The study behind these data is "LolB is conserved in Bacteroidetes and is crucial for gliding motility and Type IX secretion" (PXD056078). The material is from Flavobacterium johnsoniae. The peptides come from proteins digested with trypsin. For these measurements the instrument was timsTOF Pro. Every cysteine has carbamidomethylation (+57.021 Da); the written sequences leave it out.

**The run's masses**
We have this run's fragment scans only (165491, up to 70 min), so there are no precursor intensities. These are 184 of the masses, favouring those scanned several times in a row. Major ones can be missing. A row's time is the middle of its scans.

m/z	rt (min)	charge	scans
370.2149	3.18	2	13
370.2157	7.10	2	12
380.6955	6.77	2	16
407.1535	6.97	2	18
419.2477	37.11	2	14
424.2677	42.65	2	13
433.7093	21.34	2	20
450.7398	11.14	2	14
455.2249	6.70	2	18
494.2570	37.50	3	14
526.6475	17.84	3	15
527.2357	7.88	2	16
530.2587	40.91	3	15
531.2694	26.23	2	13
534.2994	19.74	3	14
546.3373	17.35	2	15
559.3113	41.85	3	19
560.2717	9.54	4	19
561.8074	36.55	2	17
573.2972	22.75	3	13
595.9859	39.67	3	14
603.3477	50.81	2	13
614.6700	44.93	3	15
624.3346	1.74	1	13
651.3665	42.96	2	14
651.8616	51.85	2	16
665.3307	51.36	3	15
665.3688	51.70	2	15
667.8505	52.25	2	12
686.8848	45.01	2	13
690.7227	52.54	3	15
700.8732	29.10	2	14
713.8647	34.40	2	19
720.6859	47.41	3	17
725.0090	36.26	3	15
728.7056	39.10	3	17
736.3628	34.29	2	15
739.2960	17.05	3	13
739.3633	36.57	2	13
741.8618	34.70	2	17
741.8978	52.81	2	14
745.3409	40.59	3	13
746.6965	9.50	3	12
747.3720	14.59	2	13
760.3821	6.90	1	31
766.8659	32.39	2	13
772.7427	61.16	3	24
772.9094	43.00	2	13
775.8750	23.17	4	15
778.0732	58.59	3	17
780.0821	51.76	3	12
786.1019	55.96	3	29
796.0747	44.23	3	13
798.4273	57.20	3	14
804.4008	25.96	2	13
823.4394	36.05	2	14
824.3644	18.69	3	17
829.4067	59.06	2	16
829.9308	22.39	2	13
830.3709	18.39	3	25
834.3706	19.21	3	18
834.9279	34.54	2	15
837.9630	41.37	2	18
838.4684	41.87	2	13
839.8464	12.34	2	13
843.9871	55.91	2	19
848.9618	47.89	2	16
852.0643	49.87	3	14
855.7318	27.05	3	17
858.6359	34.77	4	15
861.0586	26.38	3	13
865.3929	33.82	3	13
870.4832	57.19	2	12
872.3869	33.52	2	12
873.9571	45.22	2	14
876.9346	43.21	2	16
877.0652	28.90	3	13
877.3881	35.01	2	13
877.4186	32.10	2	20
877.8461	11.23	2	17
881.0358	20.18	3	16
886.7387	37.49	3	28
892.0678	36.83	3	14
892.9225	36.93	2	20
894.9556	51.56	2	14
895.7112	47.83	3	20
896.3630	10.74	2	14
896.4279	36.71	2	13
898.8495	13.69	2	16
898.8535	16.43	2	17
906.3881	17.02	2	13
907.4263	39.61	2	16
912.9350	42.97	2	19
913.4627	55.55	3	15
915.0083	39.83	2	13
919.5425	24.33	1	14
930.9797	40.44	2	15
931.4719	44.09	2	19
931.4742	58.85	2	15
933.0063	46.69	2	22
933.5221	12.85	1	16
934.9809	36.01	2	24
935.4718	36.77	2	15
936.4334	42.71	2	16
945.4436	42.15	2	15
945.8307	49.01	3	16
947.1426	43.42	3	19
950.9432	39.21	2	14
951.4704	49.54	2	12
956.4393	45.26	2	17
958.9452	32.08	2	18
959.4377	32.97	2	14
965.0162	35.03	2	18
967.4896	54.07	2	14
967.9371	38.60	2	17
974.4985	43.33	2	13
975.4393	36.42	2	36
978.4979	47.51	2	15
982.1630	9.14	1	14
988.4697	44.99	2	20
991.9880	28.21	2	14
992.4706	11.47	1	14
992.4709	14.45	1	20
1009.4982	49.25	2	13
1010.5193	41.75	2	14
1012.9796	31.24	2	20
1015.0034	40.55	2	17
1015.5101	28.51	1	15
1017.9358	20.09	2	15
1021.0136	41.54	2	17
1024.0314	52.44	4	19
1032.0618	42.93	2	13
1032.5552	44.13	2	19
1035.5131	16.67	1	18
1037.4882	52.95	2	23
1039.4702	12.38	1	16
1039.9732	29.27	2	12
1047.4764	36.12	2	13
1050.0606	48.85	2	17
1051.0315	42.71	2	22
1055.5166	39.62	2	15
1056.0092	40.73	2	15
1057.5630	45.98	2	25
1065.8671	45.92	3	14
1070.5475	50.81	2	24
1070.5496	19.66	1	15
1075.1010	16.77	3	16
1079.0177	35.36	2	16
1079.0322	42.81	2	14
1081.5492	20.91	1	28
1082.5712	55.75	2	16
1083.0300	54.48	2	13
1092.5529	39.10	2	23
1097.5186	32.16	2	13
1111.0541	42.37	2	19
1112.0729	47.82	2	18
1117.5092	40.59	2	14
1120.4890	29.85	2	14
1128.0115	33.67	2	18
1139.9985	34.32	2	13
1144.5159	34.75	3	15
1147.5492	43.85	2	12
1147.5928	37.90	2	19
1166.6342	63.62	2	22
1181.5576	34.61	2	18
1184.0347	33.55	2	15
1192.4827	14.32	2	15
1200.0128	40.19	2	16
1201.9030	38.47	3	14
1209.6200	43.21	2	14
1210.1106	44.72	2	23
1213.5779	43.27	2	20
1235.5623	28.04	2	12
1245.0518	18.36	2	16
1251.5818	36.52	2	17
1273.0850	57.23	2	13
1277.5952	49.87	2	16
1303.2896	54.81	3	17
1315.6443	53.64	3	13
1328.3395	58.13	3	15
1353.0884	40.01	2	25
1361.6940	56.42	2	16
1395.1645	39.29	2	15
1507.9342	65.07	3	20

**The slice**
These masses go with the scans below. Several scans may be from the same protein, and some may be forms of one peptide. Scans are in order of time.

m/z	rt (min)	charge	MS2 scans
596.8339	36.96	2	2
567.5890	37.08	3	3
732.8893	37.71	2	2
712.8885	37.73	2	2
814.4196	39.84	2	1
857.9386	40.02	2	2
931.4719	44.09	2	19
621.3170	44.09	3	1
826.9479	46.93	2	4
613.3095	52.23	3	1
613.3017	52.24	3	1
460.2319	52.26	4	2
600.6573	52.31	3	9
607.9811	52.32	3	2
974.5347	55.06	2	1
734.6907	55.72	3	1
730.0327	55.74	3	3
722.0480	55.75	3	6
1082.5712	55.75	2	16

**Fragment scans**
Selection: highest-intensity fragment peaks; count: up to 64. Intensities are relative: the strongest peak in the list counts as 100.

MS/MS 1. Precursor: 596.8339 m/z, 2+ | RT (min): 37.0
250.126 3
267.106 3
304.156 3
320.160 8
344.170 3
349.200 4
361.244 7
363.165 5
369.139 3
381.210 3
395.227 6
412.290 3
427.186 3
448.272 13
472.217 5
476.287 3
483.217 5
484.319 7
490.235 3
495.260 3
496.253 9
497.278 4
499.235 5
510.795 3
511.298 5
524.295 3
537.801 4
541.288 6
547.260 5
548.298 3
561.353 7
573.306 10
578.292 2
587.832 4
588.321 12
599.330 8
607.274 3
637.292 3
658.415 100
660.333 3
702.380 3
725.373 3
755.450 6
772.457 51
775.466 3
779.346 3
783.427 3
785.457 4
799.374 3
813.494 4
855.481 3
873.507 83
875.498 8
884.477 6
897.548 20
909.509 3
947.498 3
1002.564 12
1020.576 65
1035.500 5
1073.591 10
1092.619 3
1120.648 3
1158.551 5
Likeliest peptide: TAFTNPISTLK (near certain)
Source protein: SusC-like TonB-dependent receptor (Fjoh_4814, A5FAF5)
Peak labels: 320.16 (b3); 361.24 (y3); 363.17 (internal-FTN); 448.27 (y4); 510.80 (y9 2+); 537.80 (y10-NH3 2+); 561.35 (y5); 587.83 (parent-H2O 2+); 588.32 (parent-NH3 2+); 658.42 (y6); 772.46 (y7); 855.48 (y8-H2O); 873.51 (y8); 1002.56 (y9-H2O); 1020.58 (y9); 1073.59 (y10-H2O)

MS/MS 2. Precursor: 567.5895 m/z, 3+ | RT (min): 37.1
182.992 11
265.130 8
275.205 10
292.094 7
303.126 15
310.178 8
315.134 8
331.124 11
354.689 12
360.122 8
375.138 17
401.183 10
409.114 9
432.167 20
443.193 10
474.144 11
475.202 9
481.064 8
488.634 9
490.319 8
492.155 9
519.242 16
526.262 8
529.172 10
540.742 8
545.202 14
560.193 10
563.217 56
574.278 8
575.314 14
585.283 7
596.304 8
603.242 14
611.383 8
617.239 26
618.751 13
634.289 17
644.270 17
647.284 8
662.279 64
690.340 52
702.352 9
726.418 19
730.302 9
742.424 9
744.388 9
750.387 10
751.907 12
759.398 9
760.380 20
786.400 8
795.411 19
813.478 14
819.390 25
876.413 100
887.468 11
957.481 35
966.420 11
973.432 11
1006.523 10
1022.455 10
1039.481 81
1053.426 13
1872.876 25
Likeliest peptide: TSNEMVYGEDWEIK (near certain)
Source protein: SusC-like TonB-dependent receptor (Fjoh_4814, A5FAF5)
Peak labels: 303.13 (b3); 331.12 (internal-SNE); 432.17 (b4); 545.20 (b5-H2O); 560.19 (internal-EDWE); 563.22 (b5); 575.31 (y4); 644.27 (b6-H2O); 662.28 (b6); 690.34 (y5); 819.39 (y6); 876.41 (y7); 1022.46 (y8-NH3); 1039.48 (y8)

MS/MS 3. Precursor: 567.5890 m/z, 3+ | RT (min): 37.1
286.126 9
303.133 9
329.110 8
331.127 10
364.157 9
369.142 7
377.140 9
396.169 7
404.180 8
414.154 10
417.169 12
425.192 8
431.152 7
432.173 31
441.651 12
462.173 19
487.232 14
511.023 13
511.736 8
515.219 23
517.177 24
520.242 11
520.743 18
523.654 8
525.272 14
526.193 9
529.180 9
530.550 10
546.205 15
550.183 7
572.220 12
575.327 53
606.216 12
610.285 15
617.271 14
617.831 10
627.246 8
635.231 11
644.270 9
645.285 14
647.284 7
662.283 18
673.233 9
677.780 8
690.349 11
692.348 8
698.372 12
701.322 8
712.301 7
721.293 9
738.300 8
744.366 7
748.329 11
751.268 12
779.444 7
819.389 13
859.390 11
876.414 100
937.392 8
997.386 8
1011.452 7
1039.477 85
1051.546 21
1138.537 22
The same precursor as scan 2 and at about the same time. The peaks in common include that scan's b3, b4, b6, y4, y5, y6, y7 and y8.
Likeliest peptide: TSNEMVYGEDWEIK (near certain)
Source protein: SusC-like TonB-dependent receptor (Fjoh_4814, A5FAF5)
Peak labels: 303.13 (b3); 331.13 (internal-SNE); 404.18 (a4); 432.17 (b4); 520.24 (y8 2+); 575.33 (y4); 644.27 (b6-H2O); 662.28 (b6); 690.35 (y5); 748.33 (y12-NH3 2+); 819.39 (y6); 859.39 (y7-NH3); 876.41 (y7); 1039.48 (y8); 1138.54 (y9)

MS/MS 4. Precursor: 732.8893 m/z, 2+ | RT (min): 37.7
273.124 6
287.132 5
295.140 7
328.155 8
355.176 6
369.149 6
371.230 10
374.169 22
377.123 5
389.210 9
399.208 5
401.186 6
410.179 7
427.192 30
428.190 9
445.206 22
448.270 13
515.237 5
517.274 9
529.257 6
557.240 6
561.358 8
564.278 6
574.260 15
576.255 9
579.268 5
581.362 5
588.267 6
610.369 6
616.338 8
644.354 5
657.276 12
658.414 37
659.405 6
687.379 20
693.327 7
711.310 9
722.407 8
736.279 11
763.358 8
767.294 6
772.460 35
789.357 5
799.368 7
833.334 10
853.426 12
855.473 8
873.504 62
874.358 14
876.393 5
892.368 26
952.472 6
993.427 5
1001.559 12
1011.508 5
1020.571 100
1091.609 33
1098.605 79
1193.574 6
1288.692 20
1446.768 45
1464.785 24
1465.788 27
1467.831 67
Compared with scan 1, the neutral mass is about 272.11 Da heavier. The peaks in common include scan 1's y4, y5, y6, y7, y8 and y9.
Likeliest peptide: SANTAFTNPISTLK (near certain)
Source protein: SusC-like TonB-dependent receptor (Fjoh_4814, A5FAF5)
Peak labels: 273.12 (b3); 374.17 (b4); 427.19 (b5-H2O); 445.21 (b5); 448.27 (y4); 561.36 (y5); 574.26 (b6-H2O); 658.41 (y6); 693.33 (b7); 772.46 (y7); 789.36 (b8-H2O); 873.50 (y8); 1020.57 (y9); 1091.61 (y10); 1288.69 (y12-H2O)

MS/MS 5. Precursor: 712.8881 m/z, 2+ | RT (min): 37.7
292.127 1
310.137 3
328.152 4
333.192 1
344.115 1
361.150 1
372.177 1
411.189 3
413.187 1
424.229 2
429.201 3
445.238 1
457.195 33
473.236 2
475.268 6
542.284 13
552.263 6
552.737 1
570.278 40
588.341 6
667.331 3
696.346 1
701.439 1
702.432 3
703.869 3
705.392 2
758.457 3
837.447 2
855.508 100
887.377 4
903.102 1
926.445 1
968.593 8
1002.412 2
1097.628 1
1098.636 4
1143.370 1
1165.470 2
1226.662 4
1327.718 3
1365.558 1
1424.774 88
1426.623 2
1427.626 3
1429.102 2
Likeliest peptide: PTEEIPGLIAAGTR (near certain)
Source protein: SusC-like TonB-dependent receptor (Fjoh_4814, A5FAF5)
Peak labels: 310.14 (b3-H2O); 328.15 (b3); 333.19 (y3); 372.18 (internal-EEI); 429.20 (a4); 457.20 (b4); 475.27 (y5); 542.28 (a5); 552.26 (b5-H2O); 570.28 (b5); 588.34 (y6); 667.33 (b6); 701.44 (y7); 758.46 (y8); 837.45 (b8); 855.51 (y9); 968.59 (y10); 1097.63 (y11); 1226.66 (y12); 1327.72 (y13); 1424.77 (parent)

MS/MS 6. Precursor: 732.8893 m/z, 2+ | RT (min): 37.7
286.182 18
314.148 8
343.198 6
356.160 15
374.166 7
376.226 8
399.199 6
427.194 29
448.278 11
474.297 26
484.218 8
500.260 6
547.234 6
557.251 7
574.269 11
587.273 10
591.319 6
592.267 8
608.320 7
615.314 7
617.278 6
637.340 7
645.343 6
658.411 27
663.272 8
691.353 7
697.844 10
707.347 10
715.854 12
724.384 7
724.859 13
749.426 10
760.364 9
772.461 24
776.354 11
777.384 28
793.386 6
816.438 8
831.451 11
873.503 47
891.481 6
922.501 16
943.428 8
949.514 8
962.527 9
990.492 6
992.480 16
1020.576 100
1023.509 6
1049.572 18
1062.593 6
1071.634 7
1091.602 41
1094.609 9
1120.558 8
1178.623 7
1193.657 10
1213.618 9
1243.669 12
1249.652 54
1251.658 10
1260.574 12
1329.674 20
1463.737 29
The same precursor as scan 4 and at about the same time. The peaks in common include that scan's b4, y4, y6, y7, y8, y9 and y10.
Likeliest peptide: SANTAFTNPISTLK (very likely)
Source protein: SusC-like TonB-dependent receptor (Fjoh_4814, A5FAF5)
Peak labels: 356.16 (b4-H2O); 374.17 (b4); 427.19 (b5-H2O); 448.28 (y4); 574.27 (b6-H2O); 592.27 (b6); 645.34 (y12-NH3 2+); 658.41 (y6); 724.38 (parent-NH3 2+); 772.46 (y7); 873.50 (y8); 1020.58 (y9); 1091.60 (y10)

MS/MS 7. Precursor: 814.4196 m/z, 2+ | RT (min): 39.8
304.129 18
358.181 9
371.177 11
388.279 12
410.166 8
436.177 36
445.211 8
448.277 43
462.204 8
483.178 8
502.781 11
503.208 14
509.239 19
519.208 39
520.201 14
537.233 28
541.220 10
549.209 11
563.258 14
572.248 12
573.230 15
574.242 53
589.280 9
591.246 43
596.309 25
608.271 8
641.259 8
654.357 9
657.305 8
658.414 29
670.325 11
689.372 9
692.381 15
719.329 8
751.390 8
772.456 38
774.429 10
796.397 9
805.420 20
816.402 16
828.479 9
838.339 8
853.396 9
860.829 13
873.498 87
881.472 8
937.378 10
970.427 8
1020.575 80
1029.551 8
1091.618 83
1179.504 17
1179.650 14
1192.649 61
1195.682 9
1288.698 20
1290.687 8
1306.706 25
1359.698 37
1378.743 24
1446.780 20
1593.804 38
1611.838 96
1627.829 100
Compared with scan 4, the neutral mass is about 163.06 Da heavier. Recurring here: that scan's y4, y6, y7, y8, y9 and y10. Moved by the same mass: that scan's b3 to 436.18 (b4 here), b4 to 537.23 (b5 here), b5 to 608.27 (b6 here).
Likeliest peptide: YSANTAFTNPISTLK (near certain)
Source protein: SusC-like TonB-dependent receptor (Fjoh_4814, A5FAF5)
Peak labels: 304.13 (b3-H2O); 436.18 (b4); 448.28 (y4); 509.24 (a5); 520.20 (b5-NH3); 537.23 (b5); 591.25 (b6-NH3); 608.27 (b6); 658.41 (y6); 689.37 (y13 2+); 772.46 (y7); 805.42 (parent-H2O 2+); 873.50 (y8); 970.43 (b9); 1020.58 (y9); 1091.62 (y10); 1192.65 (y11); 1288.70 (y12-H2O); 1306.71 (y12); 1446.78 (y14-H2O); 1627.83 (parent)

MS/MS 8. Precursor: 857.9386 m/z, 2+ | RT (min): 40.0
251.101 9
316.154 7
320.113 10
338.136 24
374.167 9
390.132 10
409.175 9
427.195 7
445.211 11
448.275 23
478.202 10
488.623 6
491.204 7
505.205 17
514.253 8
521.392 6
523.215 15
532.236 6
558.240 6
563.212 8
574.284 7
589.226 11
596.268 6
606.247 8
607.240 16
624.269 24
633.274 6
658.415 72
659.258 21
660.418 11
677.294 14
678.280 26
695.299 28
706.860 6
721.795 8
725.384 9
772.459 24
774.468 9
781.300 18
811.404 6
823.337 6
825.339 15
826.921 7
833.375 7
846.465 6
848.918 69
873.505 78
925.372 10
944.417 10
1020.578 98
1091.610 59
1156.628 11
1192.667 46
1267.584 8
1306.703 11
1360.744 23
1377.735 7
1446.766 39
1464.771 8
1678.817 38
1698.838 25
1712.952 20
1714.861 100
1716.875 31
Against scan 7, the neutral mass is about 87.04 Da heavier. Recurring here: scan 7's y4, y6, y7, y8, y9, y10, y11 and y12. Moved by the same mass: that scan's b4 to 523.22 (b5 here), b5 to 624.27 (b6 here), b6 to 695.30 (b7 here).
Likeliest peptide: SYSANTAFTNPISTLK (near certain)
Source protein: SusC-like TonB-dependent receptor (Fjoh_4814, A5FAF5)
Peak labels: 251.10 (b2); 338.14 (b3); 374.17 (internal-SANT); 409.18 (b4); 448.28 (y4); 505.21 (b5-H2O); 523.22 (b5); 596.27 (a6); 606.25 (b6-H2O); 607.24 (b6-NH3); 624.27 (b6); 658.42 (y6); 677.29 (b7-H2O); 678.28 (b7-NH3); 695.30 (b7); 772.46 (y7); 825.34 (b8-NH3); 848.92 (parent-H2O 2+); 873.51 (y8); 1020.58 (y9); 1091.61 (y10); 1192.67 (y11); 1267.58 (b12); 1306.70 (y12); 1377.74 (y13); 1446.77 (y14-H2O); 1464.77 (y14); 1714.86 (parent)

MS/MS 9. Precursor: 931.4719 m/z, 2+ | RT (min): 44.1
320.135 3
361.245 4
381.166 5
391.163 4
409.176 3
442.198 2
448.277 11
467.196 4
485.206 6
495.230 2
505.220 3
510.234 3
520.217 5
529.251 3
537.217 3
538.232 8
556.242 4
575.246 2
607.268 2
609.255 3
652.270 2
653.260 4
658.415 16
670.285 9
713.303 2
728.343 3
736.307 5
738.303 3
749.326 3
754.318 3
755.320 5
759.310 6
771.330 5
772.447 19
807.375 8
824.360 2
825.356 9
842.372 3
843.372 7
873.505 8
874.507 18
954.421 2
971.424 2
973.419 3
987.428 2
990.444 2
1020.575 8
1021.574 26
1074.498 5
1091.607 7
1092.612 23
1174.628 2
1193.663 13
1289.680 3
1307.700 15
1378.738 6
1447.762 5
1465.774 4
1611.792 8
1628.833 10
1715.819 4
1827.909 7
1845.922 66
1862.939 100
Compared with scan 8, this peptide measures about 147.07 Da heavier. Shared peaks include scan 8's y4, y6, y7, y8, y9 and y10. Moved by the same mass: scan 8's b3 to 485.21 (b4 here), b4 to 556.24 (b5 here), b5 to 670.29 (b6 here), b6 to 771.33 (b7 here), b7 to 842.37 (b8 here).
Likeliest peptide: FSYSANTAFTNPISTLK (near certain)
Source protein: SusC-like TonB-dependent receptor (Fjoh_4814, A5FAF5)
Peak labels: 361.25 (y3); 448.28 (y4); 467.20 (b4-H2O); 485.21 (b4); 538.23 (b5-H2O); 556.24 (b5); 652.27 (b6-H2O); 653.26 (b6-NH3); 658.42 (y6); 670.29 (b6); 771.33 (b7); 772.45 (y7); 824.36 (b8-H2O); 842.37 (b8); 873.51 (y8); 971.42 (b9-H2O); 1020.58 (y9); 1091.61 (y10); 1289.68 (y12-NH3); 1447.76 (y14-NH3); 1715.82 (b16)

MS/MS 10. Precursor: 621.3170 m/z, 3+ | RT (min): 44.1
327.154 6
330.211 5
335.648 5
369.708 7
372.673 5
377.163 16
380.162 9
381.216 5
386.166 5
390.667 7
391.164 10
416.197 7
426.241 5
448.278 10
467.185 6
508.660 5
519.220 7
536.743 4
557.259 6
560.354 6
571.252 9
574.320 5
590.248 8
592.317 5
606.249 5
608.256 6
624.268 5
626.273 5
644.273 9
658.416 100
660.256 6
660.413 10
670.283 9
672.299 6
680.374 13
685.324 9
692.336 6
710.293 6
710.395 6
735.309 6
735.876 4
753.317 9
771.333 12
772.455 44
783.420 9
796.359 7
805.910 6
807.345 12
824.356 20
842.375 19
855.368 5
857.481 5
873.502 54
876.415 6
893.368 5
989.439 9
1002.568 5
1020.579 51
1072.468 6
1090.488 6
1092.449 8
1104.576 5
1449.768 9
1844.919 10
The same neutral mass as scan 9, in a different charge state and at about the same time. Recurring here: scan 9's b6, b7, b8, y4, y6, y7, y8 and y9.
Likeliest peptide: FSYSANTAFTNPISTLK (very likely)
Source protein: SusC-like TonB-dependent receptor (Fjoh_4814, A5FAF5)
Peak labels: 380.16 (b3-H2O); 448.28 (y4); 658.42 (y6); 670.28 (b6); 680.37 (y13-H2O 2+); 753.32 (b7-H2O); 771.33 (b7); 772.46 (y7); 805.91 (y15-NH3 2+); 824.36 (b8-H2O); 842.38 (b8); 873.50 (y8); 989.44 (b9); 1002.57 (y9-H2O); 1020.58 (y9); 1072.47 (b10-H2O); 1090.49 (b10)

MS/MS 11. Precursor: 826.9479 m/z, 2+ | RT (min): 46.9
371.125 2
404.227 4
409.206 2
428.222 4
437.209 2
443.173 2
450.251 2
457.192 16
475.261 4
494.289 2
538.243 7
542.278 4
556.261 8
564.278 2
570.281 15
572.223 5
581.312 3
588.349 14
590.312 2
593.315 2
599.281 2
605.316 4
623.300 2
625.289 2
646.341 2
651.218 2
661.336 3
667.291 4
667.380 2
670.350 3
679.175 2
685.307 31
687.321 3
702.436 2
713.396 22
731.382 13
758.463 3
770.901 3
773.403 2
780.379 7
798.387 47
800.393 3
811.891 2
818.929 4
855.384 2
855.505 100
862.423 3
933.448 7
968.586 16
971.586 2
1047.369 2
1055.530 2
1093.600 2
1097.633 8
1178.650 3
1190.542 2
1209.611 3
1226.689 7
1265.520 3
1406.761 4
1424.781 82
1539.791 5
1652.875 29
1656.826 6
Relative to scan 5, this peptide measures about 228.12 Da heavier. Shared peaks include scan 5's y5, y6, y8, y9, y10, y11 and y12. Moved by the same mass: scan 5's b3 to 556.26 (b5 here), b4 to 685.31 (b6 here), b5 to 798.39 (b7 here).
Likeliest peptide: LDPTEEIPGLIAAGTR (near certain)
Source protein: SusC-like TonB-dependent receptor (Fjoh_4814, A5FAF5)
Peak labels: 404.23 (y4); 409.21 (b4-H2O); 457.19 (internal-PTEE); 475.26 (y5); 538.24 (b5-H2O); 556.26 (b5); 570.28 (internal-PTEEI); 588.35 (y6); 605.32 (y12-NH3 2+); 667.29 (b6-H2O); 685.31 (b6); 758.46 (y8); 780.38 (b7-H2O); 798.39 (b7); 855.51 (y9); 968.59 (y10); 1097.63 (y11); 1178.65 (b11); 1226.69 (y12); 1406.76 (y14-H2O); 1424.78 (y14); 1539.79 (y15)

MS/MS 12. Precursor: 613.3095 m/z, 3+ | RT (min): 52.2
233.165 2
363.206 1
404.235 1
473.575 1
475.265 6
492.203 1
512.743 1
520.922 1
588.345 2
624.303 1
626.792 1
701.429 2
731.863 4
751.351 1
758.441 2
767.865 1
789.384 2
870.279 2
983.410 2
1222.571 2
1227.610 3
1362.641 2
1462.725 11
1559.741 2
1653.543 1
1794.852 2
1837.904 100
Likeliest peptide: FLDPTEEIPGLIAAGTR with a potassium ion in place of a proton (+37.956 Da); the site is not settled (toss-up)
Source protein: SusC-like TonB-dependent receptor (Fjoh_4814, A5FAF5), if the peptide is right
Peak labels: 233.17 (a2); 475.27 (y5); 588.35 (y6); 624.30 (y12-NH3 2+); 701.43 (y7); 731.86 (y14 2+); 758.44 (y8); 789.38 (y15 2+); 983.41 (b8); 1462.73 (y14); 1559.74 (y15-H2O); 1837.90 (parent)

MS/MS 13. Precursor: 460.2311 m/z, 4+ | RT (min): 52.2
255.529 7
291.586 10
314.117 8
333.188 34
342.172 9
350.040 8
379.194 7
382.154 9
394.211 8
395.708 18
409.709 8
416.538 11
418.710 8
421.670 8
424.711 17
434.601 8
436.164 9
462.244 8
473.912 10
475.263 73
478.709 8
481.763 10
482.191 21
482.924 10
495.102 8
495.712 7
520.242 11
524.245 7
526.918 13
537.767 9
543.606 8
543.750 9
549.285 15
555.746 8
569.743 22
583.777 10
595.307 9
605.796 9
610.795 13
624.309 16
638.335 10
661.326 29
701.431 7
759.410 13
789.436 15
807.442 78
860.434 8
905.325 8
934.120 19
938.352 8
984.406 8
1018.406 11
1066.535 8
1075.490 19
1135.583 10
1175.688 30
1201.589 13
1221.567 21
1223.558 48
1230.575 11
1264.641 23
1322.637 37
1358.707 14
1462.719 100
Likeliest peptide: FLDPTEEIPGLIAAGTR with a calcium ion in place of two protons (+37.947 Da); the site is not settled (toss-up)
Source protein: SusC-like TonB-dependent receptor (Fjoh_4814, A5FAF5), if the peptide is right
Peak labels: 333.19 (y3); 475.26 (y5); 624.31 (y12-NH3 2+); 701.43 (y7); 1135.58 (y11); 1462.72 (y14)

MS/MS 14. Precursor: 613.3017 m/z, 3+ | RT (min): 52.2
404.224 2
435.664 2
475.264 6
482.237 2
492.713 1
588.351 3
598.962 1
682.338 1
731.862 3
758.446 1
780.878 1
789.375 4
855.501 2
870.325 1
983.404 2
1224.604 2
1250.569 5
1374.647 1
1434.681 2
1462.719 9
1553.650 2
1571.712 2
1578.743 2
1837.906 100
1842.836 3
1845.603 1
Relative to scan 11, the neutral mass is about 185.00 Da heavier. The peaks in common include that scan's y4, y5, y6, y8 and y9. Shifted by that mass: scan 11's b6 to 870.33 (b7 here), b7 to 983.40 (b8 here).
Likeliest peptide: FLDPTEEIPGLIAAGTR and a calcium ion in place of two protons (+37.947 Da), position not fixed by the fragments (very likely)
Source protein: SusC-like TonB-dependent receptor (Fjoh_4814, A5FAF5)
Peak labels: 404.22 (y4); 475.26 (y5); 588.35 (y6); 731.86 (y14 2+); 758.45 (y8); 789.38 (y15 2+); 855.50 (y9); 870.33 (b7); 983.40 (b8); 1250.57 (b11); 1434.68 (b13); 1462.72 (y14); 1837.91 (parent)

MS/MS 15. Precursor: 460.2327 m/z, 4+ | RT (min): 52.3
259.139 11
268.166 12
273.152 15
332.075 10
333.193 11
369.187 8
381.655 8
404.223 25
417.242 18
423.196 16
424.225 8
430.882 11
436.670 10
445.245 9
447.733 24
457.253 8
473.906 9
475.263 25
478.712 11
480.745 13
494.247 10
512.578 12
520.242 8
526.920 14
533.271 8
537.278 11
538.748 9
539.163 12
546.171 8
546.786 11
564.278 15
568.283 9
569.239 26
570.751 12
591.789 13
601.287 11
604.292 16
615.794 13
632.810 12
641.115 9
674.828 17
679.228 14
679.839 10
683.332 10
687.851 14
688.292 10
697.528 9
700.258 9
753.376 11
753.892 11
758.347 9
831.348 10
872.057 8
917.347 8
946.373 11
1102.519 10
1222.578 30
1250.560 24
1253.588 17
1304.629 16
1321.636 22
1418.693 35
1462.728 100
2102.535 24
Same neutral mass as scan 14, at another charge and at about the same time. A modification may sit on another residue here, which would move the fragments between the two sites. Shared peaks include that scan's b11, y4, y5 and y14.
Likeliest peptide: FLDPTEEIPGLIAAGTR, carrying a calcium ion in place of two protons (+37.947 Da) at an undetermined site (very likely)
Source protein: SusC-like TonB-dependent receptor (Fjoh_4814, A5FAF5)
Peak labels: 259.14 (y2-NH3); 268.17 (internal-IPG); 333.19 (y3); 404.22 (y4); 457.25 (y5-H2O); 475.26 (y5); 568.28 (y11 2+); 632.81 (y12 2+); 674.83 (y13-NH3 2+); 683.33 (y13 2+); 1250.56 (b11); 1462.73 (y14)

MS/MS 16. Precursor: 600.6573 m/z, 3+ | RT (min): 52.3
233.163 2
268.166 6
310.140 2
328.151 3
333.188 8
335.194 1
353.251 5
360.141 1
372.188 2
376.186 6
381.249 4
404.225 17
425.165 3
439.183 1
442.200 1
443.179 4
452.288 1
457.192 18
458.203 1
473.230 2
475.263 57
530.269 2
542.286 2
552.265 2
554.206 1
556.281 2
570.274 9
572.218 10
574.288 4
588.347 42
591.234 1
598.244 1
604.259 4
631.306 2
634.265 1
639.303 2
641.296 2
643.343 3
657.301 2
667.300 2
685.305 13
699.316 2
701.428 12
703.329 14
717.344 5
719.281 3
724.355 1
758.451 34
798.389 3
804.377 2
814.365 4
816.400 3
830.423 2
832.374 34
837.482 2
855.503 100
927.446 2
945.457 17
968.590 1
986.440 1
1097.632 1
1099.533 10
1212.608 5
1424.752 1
Relative to scan 14, the neutral mass is about 37.93 Da lighter. Shared peaks include that scan's y4, y5, y6, y8 and y9. Moved by the same mass: that scan's b7 to 832.37, b8 to 945.46.
Likeliest peptide: FLDPTEEIPGLIAAGTR (near certain)
Source protein: SusC-like TonB-dependent receptor (Fjoh_4814, A5FAF5)
Peak labels: 233.16 (a2); 268.17 (internal-IPG); 310.14 (internal-PTE-H2O); 328.15 (internal-PTE); 333.19 (y3); 360.14 (internal-TEE); 376.19 (b3); 381.25 (internal-IPGL); 404.23 (y4); 443.18 (internal-DPTE); 452.29 (internal-PGLIA); 457.19 (internal-PTEE); 475.26 (y5); 556.28 (b5-H2O); 570.27 (internal-PTEEI); 574.29 (b5); 588.35 (y6); 701.43 (y7); 703.33 (b6); 758.45 (y8); 804.38 (a7); 814.37 (b7-H2O); 832.37 (b7); 855.50 (y9); 927.45 (b8-H2O); 945.46 (b8); 968.59 (y10); 1097.63 (y11); 1099.53 (b10); 1212.61 (b11)

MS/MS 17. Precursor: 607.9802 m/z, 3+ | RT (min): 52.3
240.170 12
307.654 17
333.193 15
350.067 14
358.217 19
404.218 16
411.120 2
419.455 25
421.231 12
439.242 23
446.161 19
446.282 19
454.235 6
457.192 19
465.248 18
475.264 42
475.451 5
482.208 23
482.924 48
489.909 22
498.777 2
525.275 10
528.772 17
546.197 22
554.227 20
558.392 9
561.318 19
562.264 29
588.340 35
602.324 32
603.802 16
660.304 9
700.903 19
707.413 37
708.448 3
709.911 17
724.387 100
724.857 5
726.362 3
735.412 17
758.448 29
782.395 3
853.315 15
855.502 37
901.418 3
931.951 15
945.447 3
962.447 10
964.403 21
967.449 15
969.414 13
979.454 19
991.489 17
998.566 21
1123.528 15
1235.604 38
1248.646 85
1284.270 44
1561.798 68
Against scan 16, the neutral mass is about 21.97 Da heavier. The peaks in common include that scan's y3, y4, y5, y6, y8 and y9.
Likeliest peptide: FLDPTEEIPGLIAAGTR + a sodium ion in place of a proton (+21.982 Da) (site open) (very likely)
Source protein: SusC-like TonB-dependent receptor (Fjoh_4814, A5FAF5)
Peak labels: 333.19 (y3); 404.22 (y4); 475.26 (y5); 482.92 (y14 3+); 588.34 (y6); 758.45 (y8); 855.50 (y9); 967.45 (b8); 1248.65 (y12); 1561.80 (y15)

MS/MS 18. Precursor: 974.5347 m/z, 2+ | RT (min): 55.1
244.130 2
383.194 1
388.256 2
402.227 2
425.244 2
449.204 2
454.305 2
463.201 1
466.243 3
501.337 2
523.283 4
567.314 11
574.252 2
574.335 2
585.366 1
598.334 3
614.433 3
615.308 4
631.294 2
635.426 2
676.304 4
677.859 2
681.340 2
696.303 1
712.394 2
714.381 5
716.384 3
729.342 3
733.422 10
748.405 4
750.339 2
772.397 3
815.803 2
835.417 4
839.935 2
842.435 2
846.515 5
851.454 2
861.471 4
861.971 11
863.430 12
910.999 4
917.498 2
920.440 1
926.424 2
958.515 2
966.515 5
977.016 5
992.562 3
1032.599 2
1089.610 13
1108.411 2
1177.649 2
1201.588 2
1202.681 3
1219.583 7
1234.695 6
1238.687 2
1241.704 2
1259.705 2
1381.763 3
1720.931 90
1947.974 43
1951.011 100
Likeliest peptide: GAVPEIFGANYNTLLAGIK (near certain)
Source protein: SusC-like TonB-dependent receptor (Fjoh_4814, A5FAF5)
Peak labels: 388.26 (y4); 501.34 (y5); 567.31 (b6); 614.43 (y6); 714.38 (b7); 842.44 (b9); 992.56 (y9); 1089.61 (y10-NH3); 1177.65 (y11); 1234.70 (y12); 1381.76 (y13); 1720.93 (y16)

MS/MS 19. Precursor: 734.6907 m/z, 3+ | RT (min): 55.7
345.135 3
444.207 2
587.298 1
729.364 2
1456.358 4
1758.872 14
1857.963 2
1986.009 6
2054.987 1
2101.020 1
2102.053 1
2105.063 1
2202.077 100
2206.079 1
Likeliest peptide: TDGAVPEIFGANYNTLLAGIK, carrying a calcium ion in place of two protons (+37.947 Da) at an undetermined site (toss-up)
Source protein: SusC-like TonB-dependent receptor (Fjoh_4814, A5FAF5), if the peptide is right
Peak labels: 345.14 (b4); 444.21 (b5); 1758.87 (y16); 1857.96 (y17); 1986.01 (y19); 2101.02 (y20); 2202.08 (parent)

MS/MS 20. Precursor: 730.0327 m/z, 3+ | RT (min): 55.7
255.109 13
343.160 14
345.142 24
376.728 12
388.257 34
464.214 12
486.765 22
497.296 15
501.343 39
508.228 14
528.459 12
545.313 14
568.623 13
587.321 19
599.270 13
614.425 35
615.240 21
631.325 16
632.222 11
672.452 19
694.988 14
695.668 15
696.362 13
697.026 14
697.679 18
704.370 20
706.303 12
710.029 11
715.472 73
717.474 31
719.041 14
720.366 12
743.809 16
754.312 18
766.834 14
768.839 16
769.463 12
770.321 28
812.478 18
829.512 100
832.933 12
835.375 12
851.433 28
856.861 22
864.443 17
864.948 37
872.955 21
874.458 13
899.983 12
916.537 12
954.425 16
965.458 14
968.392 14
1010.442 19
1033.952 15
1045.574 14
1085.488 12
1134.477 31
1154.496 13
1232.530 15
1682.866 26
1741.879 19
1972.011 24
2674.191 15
Likeliest peptide: TDGAVPEIFGANYNTLLAGIK plus an aluminium ion in place of three protons (+23.958 Da), site not determined (toss-up)
Source protein: SusC-like TonB-dependent receptor (Fjoh_4814, A5FAF5), if the peptide is right
Peak labels: 343.16 (internal-DGAV); 345.14 (b4); 388.26 (y4); 501.34 (y5); 614.43 (y6); 715.47 (y7); 812.48 (y8-NH3); 829.51 (y8); 864.44 (y16-NH3 2+); 872.96 (y16 2+); 954.43 (b9); 1972.01 (y19)

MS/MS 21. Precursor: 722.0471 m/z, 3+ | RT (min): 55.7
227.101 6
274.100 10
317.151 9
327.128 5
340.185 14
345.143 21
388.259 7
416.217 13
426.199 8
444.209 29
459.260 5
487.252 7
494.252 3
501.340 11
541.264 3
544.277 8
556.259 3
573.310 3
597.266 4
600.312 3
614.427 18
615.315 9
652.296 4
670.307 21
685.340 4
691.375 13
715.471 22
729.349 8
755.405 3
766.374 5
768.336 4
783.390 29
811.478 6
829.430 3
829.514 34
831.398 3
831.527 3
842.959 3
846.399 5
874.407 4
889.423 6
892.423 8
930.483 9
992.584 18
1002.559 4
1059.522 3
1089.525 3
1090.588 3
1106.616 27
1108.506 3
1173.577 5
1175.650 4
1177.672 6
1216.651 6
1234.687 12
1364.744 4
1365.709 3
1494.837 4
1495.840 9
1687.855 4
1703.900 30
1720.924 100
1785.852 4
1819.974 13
Against scan 18, this peptide measures about 216.06 Da heavier. Recurring here: scan 18's y4, y5, y6, y9, y11, y12 and y16. Shifted by that mass: scan 18's b6 to 783.39 (b8 here).
Likeliest peptide: TDGAVPEIFGANYNTLLAGIK (near certain)
Source protein: SusC-like TonB-dependent receptor (Fjoh_4814, A5FAF5)
Peak labels: 227.10 (internal-PE); 274.10 (b3); 327.13 (b4-H2O); 340.19 (internal-PEI); 345.14 (b4); 388.26 (y4); 416.22 (a5); 426.20 (b5-H2O); 444.21 (b5); 501.34 (y5); 541.26 (b6); 544.28 (internal-PEIFG); 614.43 (y6); 615.32 (internal-PEIFGA); 652.30 (b7-H2O); 670.31 (b7); 691.38 (y13 2+); 715.47 (y7); 783.39 (b8); 829.51 (y8); 992.58 (y9); 1106.62 (y10); 1177.67 (y11); 1216.65 (y12-H2O); 1234.69 (y12); 1364.74 (y13-NH3); 1494.84 (y14); 1703.90 (y16-NH3); 1720.92 (y16); 1819.97 (y17)

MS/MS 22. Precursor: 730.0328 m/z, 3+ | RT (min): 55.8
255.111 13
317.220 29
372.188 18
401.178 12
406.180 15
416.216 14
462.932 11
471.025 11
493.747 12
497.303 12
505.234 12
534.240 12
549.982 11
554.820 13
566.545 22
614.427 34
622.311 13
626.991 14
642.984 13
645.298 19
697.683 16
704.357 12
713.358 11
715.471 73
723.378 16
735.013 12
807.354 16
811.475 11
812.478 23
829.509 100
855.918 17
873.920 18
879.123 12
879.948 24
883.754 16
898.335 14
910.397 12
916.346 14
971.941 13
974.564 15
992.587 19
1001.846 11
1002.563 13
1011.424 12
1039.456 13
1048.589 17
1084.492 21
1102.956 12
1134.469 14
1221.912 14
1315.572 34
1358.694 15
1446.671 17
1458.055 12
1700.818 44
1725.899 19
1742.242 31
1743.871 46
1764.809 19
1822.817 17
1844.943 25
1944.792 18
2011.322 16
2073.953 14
Likeliest peptide: TDGAVPEIFGANYNTLLAGIK + an aluminium ion in place of three protons (+23.958 Da) (site open) (toss-up)
Source protein: SusC-like TonB-dependent receptor (Fjoh_4814, A5FAF5), if the peptide is right
Peak labels: 317.22 (y3); 614.43 (y6); 715.47 (y7); 807.35 (b8); 812.48 (y8-NH3); 829.51 (y8); 974.56 (y9-H2O); 992.59 (y9); 1011.42 (b10)

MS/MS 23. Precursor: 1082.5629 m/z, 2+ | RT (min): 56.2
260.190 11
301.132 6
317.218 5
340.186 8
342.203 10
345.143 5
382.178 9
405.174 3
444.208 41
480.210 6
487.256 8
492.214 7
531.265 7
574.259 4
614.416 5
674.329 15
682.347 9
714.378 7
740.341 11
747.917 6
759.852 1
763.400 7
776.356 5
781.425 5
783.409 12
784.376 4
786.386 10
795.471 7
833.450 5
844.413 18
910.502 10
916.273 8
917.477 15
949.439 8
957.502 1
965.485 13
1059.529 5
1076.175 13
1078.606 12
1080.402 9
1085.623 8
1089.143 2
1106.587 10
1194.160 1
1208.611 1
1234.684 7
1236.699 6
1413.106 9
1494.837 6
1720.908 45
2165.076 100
The same neutral mass as scan 21, at another charge and at about the same time. Recurring here: that scan's b4, b5, y6, y12, y14 and y16.
Likeliest peptide: TDGAVPEIFGANYNTLLAGIK (very likely)
Source protein: SusC-like TonB-dependent receptor (Fjoh_4814, A5FAF5)
Peak labels: 317.22 (y3); 340.19 (internal-PEI); 345.14 (b4); 444.21 (b5); 487.26 (internal-PEIF); 614.42 (y6); 747.92 (y14 2+); 910.50 (y17 2+); 1234.68 (y12); 1494.84 (y14); 1720.91 (y16)

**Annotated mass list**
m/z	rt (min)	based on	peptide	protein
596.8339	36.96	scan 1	TAFTNPISTLK	SusC-like TonB-dependent receptor (A5FAF5)
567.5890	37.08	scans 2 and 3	TSNEMVYGEDWEIK	SusC-like TonB-dependent receptor (A5FAF5)
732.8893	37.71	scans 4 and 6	SANTAFTNPISTLK	SusC-like TonB-dependent receptor (A5FAF5)
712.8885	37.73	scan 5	PTEEIPGLIAAGTR	SusC-like TonB-dependent receptor (A5FAF5)
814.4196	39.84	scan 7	YSANTAFTNPISTLK	SusC-like TonB-dependent receptor (A5FAF5)
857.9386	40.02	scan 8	SYSANTAFTNPISTLK	SusC-like TonB-dependent receptor (A5FAF5)
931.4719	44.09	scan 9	FSYSANTAFTNPISTLK	SusC-like TonB-dependent receptor (A5FAF5)
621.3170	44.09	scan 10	FSYSANTAFTNPISTLK	SusC-like TonB-dependent receptor (A5FAF5)
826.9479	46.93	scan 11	LDPTEEIPGLIAAGTR	SusC-like TonB-dependent receptor (A5FAF5)
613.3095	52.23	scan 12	FLDPTEEIPGLIAAGTR with a potassium ion in place of a proton (+37.956 Da); the site is not settled (only a guess)	SusC-like TonB-dependent receptor (A5FAF5), if the peptide is right
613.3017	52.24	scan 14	FLDPTEEIPGLIAAGTR, carrying a calcium ion in place of two protons (+37.947 Da) at an undetermined site	SusC-like TonB-dependent receptor (A5FAF5)
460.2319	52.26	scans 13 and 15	FLDPTEEIPGLIAAGTR + a calcium ion in place of two protons (+37.947 Da) (site open)	SusC-like TonB-dependent receptor (A5FAF5)
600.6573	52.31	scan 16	FLDPTEEIPGLIAAGTR	SusC-like TonB-dependent receptor (A5FAF5)
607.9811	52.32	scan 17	FLDPTEEIPGLIAAGTR plus a sodium ion in place of a proton (+21.982 Da), site not determined	SusC-like TonB-dependent receptor (A5FAF5)
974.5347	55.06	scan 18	GAVPEIFGANYNTLLAGIK	SusC-like TonB-dependent receptor (A5FAF5)
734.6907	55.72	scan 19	TDGAVPEIFGANYNTLLAGIK with a calcium ion in place of two protons (+37.947 Da); the site is not settled (only a guess)	SusC-like TonB-dependent receptor (A5FAF5), if the peptide is right
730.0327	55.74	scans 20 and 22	TDGAVPEIFGANYNTLLAGIK plus an aluminium ion in place of three protons (+23.958 Da), site not determined (only a guess)	SusC-like TonB-dependent receptor (A5FAF5), if the peptide is right
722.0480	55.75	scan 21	TDGAVPEIFGANYNTLLAGIK	SusC-like TonB-dependent receptor (A5FAF5)
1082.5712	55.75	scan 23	TDGAVPEIFGANYNTLLAGIK	SusC-like TonB-dependent receptor (A5FAF5)

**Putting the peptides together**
- Scans 1, 2, 3, 4, 5, 6, 7, 8, 9, 10, 11, 14, 15, 16, 17, 18, 21 and 23: 11 peptides of SusC-like TonB-dependent receptor (Fjoh_4814, A5FAF5). These scans cover residues 236-290 and 301-314 of its 1095 residues. Scans 12, 13, 19, 20 and 22 may belong here too.